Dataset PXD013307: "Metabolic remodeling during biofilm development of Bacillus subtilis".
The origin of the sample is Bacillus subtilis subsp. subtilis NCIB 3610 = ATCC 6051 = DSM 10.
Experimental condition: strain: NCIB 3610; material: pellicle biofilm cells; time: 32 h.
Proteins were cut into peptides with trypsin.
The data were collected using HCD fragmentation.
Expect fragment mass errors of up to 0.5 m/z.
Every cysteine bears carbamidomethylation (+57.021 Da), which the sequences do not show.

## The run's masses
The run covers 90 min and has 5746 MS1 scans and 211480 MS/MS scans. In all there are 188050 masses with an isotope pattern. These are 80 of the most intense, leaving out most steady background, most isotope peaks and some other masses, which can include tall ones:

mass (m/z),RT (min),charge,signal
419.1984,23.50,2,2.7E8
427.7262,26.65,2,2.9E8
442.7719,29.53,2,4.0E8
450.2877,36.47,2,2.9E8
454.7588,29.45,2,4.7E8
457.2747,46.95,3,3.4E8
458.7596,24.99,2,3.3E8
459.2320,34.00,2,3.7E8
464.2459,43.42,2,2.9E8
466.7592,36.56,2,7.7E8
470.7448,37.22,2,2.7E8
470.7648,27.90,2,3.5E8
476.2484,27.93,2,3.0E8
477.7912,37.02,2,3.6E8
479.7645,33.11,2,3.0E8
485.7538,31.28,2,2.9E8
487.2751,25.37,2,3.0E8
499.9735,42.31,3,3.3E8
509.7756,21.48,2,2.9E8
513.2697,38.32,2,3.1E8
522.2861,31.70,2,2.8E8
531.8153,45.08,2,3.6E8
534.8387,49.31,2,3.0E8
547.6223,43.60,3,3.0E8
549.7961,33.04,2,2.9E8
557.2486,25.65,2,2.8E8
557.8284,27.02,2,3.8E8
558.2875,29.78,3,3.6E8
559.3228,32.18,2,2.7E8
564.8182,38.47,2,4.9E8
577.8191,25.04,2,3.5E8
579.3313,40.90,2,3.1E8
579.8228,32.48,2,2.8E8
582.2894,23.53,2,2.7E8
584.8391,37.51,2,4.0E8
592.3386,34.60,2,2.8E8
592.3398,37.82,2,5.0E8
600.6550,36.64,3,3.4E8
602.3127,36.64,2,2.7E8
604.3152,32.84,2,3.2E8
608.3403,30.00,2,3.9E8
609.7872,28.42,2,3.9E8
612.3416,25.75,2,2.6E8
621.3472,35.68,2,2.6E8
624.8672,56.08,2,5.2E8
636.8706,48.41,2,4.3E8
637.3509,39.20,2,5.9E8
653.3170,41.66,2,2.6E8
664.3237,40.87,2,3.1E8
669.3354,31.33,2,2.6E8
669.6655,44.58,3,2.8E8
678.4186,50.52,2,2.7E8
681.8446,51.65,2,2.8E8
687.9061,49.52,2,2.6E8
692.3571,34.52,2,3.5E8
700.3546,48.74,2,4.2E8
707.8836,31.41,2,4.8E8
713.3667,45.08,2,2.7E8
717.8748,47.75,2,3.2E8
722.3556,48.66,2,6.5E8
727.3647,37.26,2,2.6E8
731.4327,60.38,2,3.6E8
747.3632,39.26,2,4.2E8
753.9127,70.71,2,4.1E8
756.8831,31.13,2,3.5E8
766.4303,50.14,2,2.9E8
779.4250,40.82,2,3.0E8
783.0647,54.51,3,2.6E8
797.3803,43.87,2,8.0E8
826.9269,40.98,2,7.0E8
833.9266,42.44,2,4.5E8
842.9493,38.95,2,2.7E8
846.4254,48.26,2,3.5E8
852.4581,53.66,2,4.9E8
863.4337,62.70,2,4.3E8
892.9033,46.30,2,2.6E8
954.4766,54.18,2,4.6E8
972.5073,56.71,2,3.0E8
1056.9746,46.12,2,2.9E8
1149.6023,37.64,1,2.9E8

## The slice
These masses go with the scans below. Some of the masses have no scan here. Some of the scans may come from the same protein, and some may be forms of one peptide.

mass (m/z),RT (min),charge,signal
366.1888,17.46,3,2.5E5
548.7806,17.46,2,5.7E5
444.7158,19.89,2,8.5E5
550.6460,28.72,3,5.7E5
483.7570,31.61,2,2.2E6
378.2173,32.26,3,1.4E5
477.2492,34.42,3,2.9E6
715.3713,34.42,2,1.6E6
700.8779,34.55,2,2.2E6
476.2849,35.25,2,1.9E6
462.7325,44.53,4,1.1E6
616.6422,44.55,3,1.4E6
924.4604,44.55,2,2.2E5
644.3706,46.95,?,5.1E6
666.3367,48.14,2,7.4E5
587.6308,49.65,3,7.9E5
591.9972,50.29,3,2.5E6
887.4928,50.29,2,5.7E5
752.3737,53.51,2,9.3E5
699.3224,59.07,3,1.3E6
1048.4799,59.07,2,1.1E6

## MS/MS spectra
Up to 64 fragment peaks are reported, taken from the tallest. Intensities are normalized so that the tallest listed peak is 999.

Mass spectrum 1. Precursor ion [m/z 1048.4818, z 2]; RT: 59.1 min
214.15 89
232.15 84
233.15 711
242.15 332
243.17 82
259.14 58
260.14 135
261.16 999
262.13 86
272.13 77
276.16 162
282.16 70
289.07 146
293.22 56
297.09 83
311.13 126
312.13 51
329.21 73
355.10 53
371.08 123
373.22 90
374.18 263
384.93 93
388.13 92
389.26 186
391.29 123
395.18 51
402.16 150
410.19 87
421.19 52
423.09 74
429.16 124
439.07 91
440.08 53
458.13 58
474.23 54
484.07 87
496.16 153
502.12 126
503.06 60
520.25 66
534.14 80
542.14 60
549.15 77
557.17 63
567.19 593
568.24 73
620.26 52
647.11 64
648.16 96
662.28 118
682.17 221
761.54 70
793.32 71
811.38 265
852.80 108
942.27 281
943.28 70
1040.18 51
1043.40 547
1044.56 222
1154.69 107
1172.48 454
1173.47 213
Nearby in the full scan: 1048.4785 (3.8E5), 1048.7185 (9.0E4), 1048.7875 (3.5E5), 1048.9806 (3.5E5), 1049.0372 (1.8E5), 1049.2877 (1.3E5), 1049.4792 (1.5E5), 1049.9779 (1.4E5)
Interpretation: LFLQCVYETMEDAGYTR - secure
What each peak is: b2+ = 261.16, a2+ = 233.15, y5+ = 567.19, y9+ = 1043.40, y10+ = 1172.48, y8+ = 942.27, y7+ = 811.38, b3+ = 374.18, y9+ isotope = 1044.56, y6+ = 682.17, y10+ isotope = 1173.47, y2+ = 276.16, y4+ = 496.16, b4+ = 502.12, b5+ = 662.28, y3+ = 439.07, y5-H2O+ = 549.15, y5+ isotope = 568.24, y7-H2O+ = 793.32, y8+ isotope = 943.28, b6+ = 761.54, y2-NH3+ = 259.14, a4+ = 474.23, y3-H2O+ = 421.19

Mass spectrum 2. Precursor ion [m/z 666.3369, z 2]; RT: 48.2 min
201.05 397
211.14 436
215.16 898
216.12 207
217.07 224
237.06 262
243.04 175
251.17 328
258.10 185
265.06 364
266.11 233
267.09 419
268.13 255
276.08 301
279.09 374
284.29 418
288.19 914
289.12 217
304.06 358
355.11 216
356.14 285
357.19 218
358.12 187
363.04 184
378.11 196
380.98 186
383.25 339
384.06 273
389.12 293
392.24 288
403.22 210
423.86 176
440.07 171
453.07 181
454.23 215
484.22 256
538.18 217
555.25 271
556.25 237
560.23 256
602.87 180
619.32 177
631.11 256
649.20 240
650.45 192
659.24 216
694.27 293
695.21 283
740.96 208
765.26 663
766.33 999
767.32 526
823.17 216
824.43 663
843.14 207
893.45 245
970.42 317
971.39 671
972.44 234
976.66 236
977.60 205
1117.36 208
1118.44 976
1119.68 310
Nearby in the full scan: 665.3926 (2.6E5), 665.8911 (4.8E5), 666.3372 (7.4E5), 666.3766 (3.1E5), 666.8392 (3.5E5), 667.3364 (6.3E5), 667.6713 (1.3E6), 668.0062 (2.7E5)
Interpretation: TLFFEYQDIR - probable
What each peak is: y2+ = 288.19, b2+ = 215.16, y7+ = 970.42, y5+ = 694.27, y6+ = 823.17, y3+ = 403.22, y8+ = 1117.36

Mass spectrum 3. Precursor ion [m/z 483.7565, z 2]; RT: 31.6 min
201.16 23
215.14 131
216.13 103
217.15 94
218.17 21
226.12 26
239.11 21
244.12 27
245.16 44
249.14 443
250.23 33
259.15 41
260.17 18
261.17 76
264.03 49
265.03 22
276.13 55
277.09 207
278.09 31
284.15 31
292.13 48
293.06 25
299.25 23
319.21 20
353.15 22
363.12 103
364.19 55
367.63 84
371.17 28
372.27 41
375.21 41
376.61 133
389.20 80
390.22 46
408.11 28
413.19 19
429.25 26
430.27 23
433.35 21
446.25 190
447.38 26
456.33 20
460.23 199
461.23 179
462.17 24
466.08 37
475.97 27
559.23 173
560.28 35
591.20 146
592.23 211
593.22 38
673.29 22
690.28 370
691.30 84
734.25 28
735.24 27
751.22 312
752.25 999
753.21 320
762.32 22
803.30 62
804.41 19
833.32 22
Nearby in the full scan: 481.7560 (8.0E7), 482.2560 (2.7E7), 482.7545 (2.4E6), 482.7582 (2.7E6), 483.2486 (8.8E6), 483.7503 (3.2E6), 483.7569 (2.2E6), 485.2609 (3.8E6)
Interpretation: YLMLGQNK - secure
What each peak is: a2+ = 249.14, y6+ = 690.28, b2+ = 277.09, y4+ = 446.25, y5+ = 559.23, y6+ isotope = 691.30, y3+ = 389.20, y2+ = 261.17, b2-H2O+ = 259.15, b3+ = 408.11, y3-H2O+ = 371.17, y2-NH3+ = 244.12, y4+ isotope = 447.38, y4-NH3+ = 429.25, y6-NH3+ = 673.29

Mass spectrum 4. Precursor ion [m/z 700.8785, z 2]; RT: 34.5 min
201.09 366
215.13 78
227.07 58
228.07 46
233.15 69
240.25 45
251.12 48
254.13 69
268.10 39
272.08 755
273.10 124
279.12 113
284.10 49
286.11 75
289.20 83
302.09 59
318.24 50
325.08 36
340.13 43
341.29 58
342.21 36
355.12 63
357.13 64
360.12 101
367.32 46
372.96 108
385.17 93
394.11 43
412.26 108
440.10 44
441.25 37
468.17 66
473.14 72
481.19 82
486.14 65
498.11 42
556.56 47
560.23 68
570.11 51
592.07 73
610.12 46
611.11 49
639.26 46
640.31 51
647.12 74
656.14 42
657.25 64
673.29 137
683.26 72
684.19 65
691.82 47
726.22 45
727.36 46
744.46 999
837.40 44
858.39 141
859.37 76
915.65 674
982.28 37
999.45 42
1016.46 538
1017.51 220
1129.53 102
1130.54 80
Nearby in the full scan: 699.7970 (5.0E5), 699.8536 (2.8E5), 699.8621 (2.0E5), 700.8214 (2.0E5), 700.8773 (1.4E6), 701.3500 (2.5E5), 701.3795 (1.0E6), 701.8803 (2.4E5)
Interpretation: SLALTGNPSSIANR - secure
What each peak is: y7+ = 744.46, b3+ = 272.08, y9+ = 915.65, y10+ = 1016.46, b2+ = 201.09, y10+ isotope = 1017.51, y8+ = 858.39, y7++ = 372.96, y11+ = 1129.53, y3+ = 360.12, b4+ = 385.17, y2+ = 289.20, y11+ isotope = 1130.54, y8+ isotope = 859.37, y4+ = 473.14, b3-H2O+ = 254.13, y5+ = 560.23, b5-H2O+ = 468.17, b5+ = 486.14, a4+ = 357.13, b7-NH3+ = 640.31, precursor-H2O++ = 691.82, b7-H2O+ = 639.26, y7-NH3+ = 727.36, b4-H2O+ = 367.32, y10-NH3+ = 999.45

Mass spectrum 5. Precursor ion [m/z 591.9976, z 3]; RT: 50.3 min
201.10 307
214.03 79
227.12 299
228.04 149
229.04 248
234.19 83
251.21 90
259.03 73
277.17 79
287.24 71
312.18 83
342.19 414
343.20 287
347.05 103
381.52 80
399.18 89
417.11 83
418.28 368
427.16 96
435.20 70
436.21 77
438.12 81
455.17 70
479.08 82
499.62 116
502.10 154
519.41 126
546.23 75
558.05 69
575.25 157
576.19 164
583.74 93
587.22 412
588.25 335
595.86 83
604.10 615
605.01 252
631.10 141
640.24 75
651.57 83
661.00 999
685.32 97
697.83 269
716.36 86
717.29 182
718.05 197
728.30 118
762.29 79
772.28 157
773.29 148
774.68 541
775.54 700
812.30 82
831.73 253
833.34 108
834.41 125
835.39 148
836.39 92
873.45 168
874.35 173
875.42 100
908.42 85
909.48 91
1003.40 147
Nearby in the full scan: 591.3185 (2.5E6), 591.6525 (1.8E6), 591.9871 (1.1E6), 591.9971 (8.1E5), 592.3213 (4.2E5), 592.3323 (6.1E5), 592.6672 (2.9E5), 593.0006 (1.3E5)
Interpretation: LLDILGFETGKPSVER - secure
What each peak is: y11++ = 604.10, y14++ = 774.68, b3+ = 342.19, y5+ = 587.22, b2+ = 227.12, y13++ = 717.29, y8+ = 873.45, y10++ = 575.25, y7+ = 772.28, y9++ or b9++ = 502.10, b4+ = 455.17

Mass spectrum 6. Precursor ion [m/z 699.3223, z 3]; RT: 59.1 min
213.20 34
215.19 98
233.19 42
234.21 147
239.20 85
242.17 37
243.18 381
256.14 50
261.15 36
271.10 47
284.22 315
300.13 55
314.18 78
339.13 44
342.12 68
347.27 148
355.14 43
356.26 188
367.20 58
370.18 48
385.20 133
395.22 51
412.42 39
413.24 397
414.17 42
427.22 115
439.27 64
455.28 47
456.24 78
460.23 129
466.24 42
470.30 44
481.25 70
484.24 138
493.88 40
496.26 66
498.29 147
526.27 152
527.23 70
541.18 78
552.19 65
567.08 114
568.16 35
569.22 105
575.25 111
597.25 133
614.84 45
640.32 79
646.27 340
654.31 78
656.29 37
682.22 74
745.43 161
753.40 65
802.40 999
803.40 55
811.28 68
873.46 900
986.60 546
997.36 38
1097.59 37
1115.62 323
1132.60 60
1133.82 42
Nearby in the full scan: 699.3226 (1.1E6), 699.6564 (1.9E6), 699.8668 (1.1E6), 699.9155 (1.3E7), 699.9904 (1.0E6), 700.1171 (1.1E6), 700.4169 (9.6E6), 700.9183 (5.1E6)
Same neutral mass as scan 1, in a different charge state and at about the same time. Recurring here: scan 1's b2+, y3+, y4+, y5+, y6+ and y7+.
Interpretation: LFLQCVYETMEDAGYTR - probable
What each peak is: b2-H2O+ = 243.18, y5++ = 284.22, b3-H2O+ = 356.26, b4-H2O+ = 484.24, y5+ = 567.08, y6+ = 682.22, y7+ = 811.28, y4+ = 496.26, y3+ = 439.27, a2+ = 233.19, b2+ = 261.15, y5+ isotope = 568.16

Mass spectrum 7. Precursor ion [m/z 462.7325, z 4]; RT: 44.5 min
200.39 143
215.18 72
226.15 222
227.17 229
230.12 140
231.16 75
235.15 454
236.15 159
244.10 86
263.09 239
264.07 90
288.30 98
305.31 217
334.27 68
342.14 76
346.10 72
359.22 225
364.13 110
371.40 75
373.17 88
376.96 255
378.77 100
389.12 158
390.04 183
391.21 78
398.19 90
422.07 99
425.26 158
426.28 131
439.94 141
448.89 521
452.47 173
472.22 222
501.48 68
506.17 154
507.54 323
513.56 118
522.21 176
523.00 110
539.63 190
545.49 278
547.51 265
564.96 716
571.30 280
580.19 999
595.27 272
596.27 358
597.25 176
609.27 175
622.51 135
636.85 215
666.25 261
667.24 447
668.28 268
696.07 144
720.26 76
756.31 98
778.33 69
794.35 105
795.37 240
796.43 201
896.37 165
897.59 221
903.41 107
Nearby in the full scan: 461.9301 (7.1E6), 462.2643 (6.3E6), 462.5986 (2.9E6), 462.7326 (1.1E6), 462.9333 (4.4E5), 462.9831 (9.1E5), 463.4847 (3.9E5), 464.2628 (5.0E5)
Interpretation: DVDKFDPQFFHISPR - secure
What each peak is: y9++ = 564.96, y3+ = 359.22, y4+ = 472.22, y5++ = 305.31, y5+ = 609.27, y7++ = 452.47, y11++ = 696.07, y10++ = 622.51, y7+ = 903.41, y6+ = 756.31, y3-NH3+ = 342.14, b6+ = 720.26, b2+ = 215.18

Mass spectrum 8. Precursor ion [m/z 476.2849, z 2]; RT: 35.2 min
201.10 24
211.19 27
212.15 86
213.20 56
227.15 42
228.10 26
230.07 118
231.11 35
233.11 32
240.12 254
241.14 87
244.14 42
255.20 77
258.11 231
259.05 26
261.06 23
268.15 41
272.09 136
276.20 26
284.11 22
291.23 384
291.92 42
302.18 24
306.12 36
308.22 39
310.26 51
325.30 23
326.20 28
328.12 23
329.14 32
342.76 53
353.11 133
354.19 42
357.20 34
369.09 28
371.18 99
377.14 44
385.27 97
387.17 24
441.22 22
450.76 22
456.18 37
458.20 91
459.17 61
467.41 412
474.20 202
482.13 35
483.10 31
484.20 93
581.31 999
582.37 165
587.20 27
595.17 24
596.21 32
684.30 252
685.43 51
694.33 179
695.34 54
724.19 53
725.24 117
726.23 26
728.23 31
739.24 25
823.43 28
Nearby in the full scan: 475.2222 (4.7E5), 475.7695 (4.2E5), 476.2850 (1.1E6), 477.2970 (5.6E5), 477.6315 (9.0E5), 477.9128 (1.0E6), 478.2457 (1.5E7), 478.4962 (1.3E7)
Interpretation: QEIPVIPR - secure
What each peak is: y5+ = 581.31, precursor-H2O++ = 467.41, y5++ = 291.23, b2-H2O+ = 240.12, b2+ = 258.11, y6+ = 694.33, y5+ isotope = 582.37, y2+ = 272.09, b3-H2O+ = 353.11, a2+ = 230.07, b3+ = 371.18, y3+ = 385.27, y4+ = 484.20, y6+ isotope = 695.34, y7+ = 823.43

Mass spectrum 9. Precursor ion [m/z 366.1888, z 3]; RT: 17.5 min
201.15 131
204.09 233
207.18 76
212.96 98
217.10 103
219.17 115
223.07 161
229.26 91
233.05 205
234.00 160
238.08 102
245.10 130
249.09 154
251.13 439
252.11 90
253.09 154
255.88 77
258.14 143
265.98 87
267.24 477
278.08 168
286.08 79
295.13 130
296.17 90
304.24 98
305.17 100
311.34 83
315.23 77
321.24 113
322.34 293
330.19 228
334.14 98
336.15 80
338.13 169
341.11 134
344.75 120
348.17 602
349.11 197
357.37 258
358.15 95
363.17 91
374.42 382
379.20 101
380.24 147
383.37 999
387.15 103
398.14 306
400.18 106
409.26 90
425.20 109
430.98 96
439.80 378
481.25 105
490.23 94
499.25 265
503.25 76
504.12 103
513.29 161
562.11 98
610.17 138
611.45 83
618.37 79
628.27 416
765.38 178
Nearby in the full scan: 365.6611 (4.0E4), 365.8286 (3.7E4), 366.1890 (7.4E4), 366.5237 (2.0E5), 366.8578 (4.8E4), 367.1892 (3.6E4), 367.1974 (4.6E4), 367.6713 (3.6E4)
Interpretation: AFLHETGHGK - secure
What each peak is: y7++ = 383.37, y6+ = 628.27, y8++ = 439.80, y4+ = 398.14, y5+ = 499.25, y2+ = 204.09, y7+ = 765.38, y9++ = 513.29, y3+ = 341.11, b2+ = 219.17, y7+++ = 255.88

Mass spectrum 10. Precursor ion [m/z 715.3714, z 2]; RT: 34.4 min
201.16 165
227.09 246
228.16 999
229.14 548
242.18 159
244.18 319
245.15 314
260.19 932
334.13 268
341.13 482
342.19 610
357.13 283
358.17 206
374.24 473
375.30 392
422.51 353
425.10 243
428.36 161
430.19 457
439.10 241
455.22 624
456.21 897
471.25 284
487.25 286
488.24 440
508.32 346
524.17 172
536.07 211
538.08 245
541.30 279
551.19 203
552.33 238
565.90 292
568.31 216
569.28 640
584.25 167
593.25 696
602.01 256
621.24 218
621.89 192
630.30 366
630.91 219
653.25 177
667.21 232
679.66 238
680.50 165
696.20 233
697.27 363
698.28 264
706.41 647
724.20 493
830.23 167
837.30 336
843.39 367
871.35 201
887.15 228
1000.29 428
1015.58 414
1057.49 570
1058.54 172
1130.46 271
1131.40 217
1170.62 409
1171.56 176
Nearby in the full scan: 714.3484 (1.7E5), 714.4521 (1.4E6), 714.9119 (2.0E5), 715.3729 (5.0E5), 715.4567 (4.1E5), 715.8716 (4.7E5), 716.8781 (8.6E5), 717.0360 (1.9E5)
Interpretation: AVEDGDHIYGIIK - secure
What each peak is: y2+ = 260.19, y5+ = 593.25, b10+ = 1057.49, b7+ = 724.20, y4+ = 430.19, b9+ = 1000.29, y9+ = 1015.58, b11+ = 1170.62, y7+ = 843.39, y11++ = 630.30, y7++ = 422.51, y9++ = 508.32, b8+ = 837.30, y10++ = 565.90, y10+ = 1130.46, a7+ = 696.20, y10+ isotope = 1131.40, b11+ isotope = 1171.56, b10+ isotope = 1058.54, y2-H2O+ = 242.18

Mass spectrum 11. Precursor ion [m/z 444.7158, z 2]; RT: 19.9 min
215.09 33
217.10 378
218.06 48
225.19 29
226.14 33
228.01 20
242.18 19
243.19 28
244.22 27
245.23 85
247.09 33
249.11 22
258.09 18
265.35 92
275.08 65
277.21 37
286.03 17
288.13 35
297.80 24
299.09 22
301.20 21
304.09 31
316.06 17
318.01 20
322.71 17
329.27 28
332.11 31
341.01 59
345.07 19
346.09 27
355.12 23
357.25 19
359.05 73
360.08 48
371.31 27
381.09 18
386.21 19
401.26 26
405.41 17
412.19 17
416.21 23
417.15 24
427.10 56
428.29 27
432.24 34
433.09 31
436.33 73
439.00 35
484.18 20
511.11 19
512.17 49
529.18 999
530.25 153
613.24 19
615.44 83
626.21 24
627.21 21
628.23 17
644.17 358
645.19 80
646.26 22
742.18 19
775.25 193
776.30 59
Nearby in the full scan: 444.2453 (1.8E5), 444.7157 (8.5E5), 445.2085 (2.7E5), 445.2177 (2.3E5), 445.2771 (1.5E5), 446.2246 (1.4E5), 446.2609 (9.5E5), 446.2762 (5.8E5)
Interpretation: LMDPQER - favoured; IMDPQER - outside chance
What each peak is (best match): y4+ = 529.18, a2+ = 217.10, y5+ = 644.17, y6+ = 775.25, y4+ isotope = 530.25, y4++ = 265.35, b2+ = 245.23, y5+ isotope = 645.19, y6+ isotope = 776.30, y4-NH3+ = 512.17, y3+ = 432.24, a3+ = 332.11, y2+ = 304.09, y5-H2O+ = 626.21

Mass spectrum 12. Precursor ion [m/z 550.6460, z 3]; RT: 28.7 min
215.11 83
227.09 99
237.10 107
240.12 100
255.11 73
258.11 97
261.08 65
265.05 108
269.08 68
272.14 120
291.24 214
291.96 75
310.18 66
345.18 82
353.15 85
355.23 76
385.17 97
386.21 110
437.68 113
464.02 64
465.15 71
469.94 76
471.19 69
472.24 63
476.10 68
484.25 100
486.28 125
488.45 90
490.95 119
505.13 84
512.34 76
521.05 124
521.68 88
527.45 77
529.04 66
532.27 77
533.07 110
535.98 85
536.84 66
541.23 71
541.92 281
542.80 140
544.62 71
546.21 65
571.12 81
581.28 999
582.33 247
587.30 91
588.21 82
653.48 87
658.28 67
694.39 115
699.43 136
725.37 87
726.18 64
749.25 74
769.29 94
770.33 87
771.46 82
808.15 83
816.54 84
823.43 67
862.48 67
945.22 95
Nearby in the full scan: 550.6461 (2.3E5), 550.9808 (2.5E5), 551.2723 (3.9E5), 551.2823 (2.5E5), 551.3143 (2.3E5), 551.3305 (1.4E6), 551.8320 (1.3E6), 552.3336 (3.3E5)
Relative to scan 8, this peptide measures about 698.36 Da heavier. Shared peaks include scan 8's y2+, y3+, y4+, y5+, y5++, y6+ and y7+.
Interpretation: KSEPEKQEIPVIPR - secure
What each peak is: y5+ = 581.28, y5+ isotope = 582.33, y5++ = 291.24, b6+ = 699.43, y2+ = 272.14, y6+ = 694.39, y4+ = 484.25, y3+ = 385.17, y11++ = 653.48, b3+ = 345.18, b5+ = 571.12, y2-NH3+ = 255.11, y7+ = 823.43

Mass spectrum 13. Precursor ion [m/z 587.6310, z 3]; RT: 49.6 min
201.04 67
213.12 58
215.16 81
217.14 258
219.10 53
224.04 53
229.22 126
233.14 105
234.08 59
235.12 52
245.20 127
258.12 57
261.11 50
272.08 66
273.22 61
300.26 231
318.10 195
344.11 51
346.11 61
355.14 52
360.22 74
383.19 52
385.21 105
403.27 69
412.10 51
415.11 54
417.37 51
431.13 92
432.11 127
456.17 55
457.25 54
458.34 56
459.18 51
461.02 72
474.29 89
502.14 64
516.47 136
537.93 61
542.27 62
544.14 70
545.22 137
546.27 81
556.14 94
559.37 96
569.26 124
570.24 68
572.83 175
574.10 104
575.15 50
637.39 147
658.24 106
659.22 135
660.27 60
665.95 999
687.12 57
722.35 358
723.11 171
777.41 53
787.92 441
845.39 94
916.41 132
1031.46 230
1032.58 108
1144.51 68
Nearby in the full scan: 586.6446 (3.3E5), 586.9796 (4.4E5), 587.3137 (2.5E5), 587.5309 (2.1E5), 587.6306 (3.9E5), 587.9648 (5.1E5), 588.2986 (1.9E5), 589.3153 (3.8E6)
Interpretation: ADMIGEIDEEILREK - secure
What each peak is: y11++ = 665.95, y13++ = 787.92, y12++ = 722.35, y8+ = 1031.46, b3+ = 318.10, y9++ = 572.83, y10++ = 637.39, y4+ = 545.22, y8++ = 516.47, y7+ = 916.41, y3+ = 432.11, y8+ isotope = 1032.58, y5+ = 658.24, y14++ or b8+ = 845.39, b4+ = 431.13, y9+ = 1144.51, y2-H2O+ = 258.12, y3-NH3+ = 415.11

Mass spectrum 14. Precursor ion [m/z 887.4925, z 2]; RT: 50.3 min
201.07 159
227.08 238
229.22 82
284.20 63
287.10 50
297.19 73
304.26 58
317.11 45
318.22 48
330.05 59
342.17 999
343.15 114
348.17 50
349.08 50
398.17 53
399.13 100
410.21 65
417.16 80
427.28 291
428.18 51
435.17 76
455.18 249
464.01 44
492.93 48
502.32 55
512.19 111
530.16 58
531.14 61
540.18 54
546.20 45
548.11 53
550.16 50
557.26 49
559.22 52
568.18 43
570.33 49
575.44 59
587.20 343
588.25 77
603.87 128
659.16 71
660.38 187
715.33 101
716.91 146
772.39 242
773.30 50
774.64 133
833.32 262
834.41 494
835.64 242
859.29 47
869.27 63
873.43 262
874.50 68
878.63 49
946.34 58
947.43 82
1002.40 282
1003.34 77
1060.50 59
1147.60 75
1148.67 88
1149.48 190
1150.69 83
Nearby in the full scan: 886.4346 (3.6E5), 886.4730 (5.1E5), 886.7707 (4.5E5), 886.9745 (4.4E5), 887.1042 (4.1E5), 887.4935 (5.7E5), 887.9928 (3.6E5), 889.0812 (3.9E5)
Same neutral mass as scan 5, at another charge and at about the same time. Shared peaks include that scan's b2+, b3+, b4+, y5+, y8+, y11++, y13++ and y14++.
Interpretation: LLDILGFETGKPSVER - secure
What each peak is: b3+ = 342.17, y5+ = 587.20, a4+ = 427.28, y9+ = 1002.40, y8+ = 873.43, b4+ = 455.18, y7+ or b7+ = 772.39, b2+ = 227.08, y10+ = 1149.48, y12++ = 660.38, y13++ = 716.91, y14++ = 774.64, y11++ = 603.87, y6+ = 715.33, y9+ isotope = 1003.34, y5+ isotope = 588.25, y8+ isotope = 874.50, y2-NH3+ = 287.10, b5+ = 568.18

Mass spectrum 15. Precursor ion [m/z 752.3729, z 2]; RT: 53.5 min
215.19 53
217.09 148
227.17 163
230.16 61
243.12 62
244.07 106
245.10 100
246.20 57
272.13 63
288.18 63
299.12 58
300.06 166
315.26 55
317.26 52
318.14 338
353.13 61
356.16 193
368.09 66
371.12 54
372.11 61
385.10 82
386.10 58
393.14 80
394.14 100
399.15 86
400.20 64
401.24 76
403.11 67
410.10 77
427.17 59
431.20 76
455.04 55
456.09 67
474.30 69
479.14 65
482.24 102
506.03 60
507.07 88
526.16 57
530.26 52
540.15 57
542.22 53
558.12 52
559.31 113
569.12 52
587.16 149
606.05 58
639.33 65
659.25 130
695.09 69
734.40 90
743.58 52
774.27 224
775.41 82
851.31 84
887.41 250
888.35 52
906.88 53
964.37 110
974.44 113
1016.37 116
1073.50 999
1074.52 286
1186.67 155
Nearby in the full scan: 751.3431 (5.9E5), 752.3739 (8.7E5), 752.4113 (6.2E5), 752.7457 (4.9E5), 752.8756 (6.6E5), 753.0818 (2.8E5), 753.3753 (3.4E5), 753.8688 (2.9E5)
Compared with scan 13, the neutral mass is about 257.14 Da lighter. The peaks in common include scan 13's b3+ and b4+. Moved by the same mass: scan 13's y4+ to 288.18 (y2+ here), y5+ to 401.24 (y3+ here), y7+ to 659.25 (y5+ here), y8+ to 774.27 (y6+ here), y9+ to 887.41 (y7+ here).
Interpretation: ADMIGEIDEEILR - secure
What each peak is: y9+ = 1073.50, b3+ = 318.14, y9+ isotope = 1074.52, y7+ = 887.41, y6+ = 774.27, b3-H2O+ = 300.06, y10+ = 1186.67, y5+ = 659.25, y8+ = 1016.37, b9+ = 974.44, y6+ isotope = 775.41, b4+ = 431.20, y3+ = 401.24, a4+ = 403.11, y2+ = 288.18, y7+ isotope = 888.35, y4+ = 530.26

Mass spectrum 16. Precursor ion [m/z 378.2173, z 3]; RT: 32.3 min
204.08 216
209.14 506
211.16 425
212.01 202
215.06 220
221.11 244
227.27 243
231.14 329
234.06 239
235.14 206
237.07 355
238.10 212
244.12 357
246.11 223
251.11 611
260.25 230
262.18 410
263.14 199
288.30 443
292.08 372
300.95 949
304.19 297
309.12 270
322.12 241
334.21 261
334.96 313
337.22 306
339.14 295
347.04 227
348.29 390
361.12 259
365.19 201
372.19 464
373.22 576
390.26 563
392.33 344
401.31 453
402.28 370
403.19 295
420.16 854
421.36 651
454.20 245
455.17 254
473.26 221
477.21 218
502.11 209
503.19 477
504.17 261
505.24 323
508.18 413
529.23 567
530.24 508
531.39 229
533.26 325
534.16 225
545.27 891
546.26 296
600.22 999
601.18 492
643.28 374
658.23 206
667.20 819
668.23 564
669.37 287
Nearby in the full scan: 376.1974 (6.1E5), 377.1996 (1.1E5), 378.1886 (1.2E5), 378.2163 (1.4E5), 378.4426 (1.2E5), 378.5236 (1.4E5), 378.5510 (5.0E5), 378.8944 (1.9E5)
Interpretation: KSGFLPLQDK - secure
What each peak is: y5+ = 600.22, y5++ = 300.95, b4+ = 420.16, y3+ = 390.26, y5+ isotope = 601.18, y4+ = 503.19, y2+ = 262.18, b5+ = 533.26

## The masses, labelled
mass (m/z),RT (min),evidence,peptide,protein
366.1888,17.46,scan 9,AFLHETGHGK,pksL
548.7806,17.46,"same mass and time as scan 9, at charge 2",AFLHETGHGK,pksL
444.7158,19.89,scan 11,LMDPQER (I or L uncertain),pksL
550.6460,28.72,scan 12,KSEPEKQEIPVIPR,pksL
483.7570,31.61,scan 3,YLMLGQNK,pksL
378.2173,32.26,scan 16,KSGFLPLQDK,pksL
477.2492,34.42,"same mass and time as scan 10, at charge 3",AVEDGDHIYGIIK,pksL
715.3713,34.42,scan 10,AVEDGDHIYGIIK,pksL
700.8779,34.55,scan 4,SLALTGNPSSIANR,pksL
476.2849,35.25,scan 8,QEIPVIPR,pksL
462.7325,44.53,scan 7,DVDKFDPQFFHISPR,pksL
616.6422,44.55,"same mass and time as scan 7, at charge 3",DVDKFDPQFFHISPR,pksL
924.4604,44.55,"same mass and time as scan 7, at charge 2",DVDKFDPQFFHISPR,pksL
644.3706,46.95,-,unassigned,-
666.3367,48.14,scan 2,TLFFEYQDIR,pksL
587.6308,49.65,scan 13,ADMIGEIDEEILREK,pksL
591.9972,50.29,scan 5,LLDILGFETGKPSVER,pksL
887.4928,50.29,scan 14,LLDILGFETGKPSVER,pksL
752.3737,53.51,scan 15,ADMIGEIDEEILR,pksL
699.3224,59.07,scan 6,LFLQCVYETMEDAGYTR,pksL
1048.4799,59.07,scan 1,LFLQCVYETMEDAGYTR,pksL

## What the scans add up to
- Scans 1, 2, 3, 4, 5, 6, 7, 8, 9, 10, 11, 12, 13, 14, 15 and 16: 14 peptides of Polyketide synthase PksL (pksL, Q05470). These scans cover residues 1760-1769, 1787-1801, 1854-1863, 1877-1916, 1992-2006, 2010-2033, 2072-2085, 2139-2146 and 2181-2193 of its 4538 residues.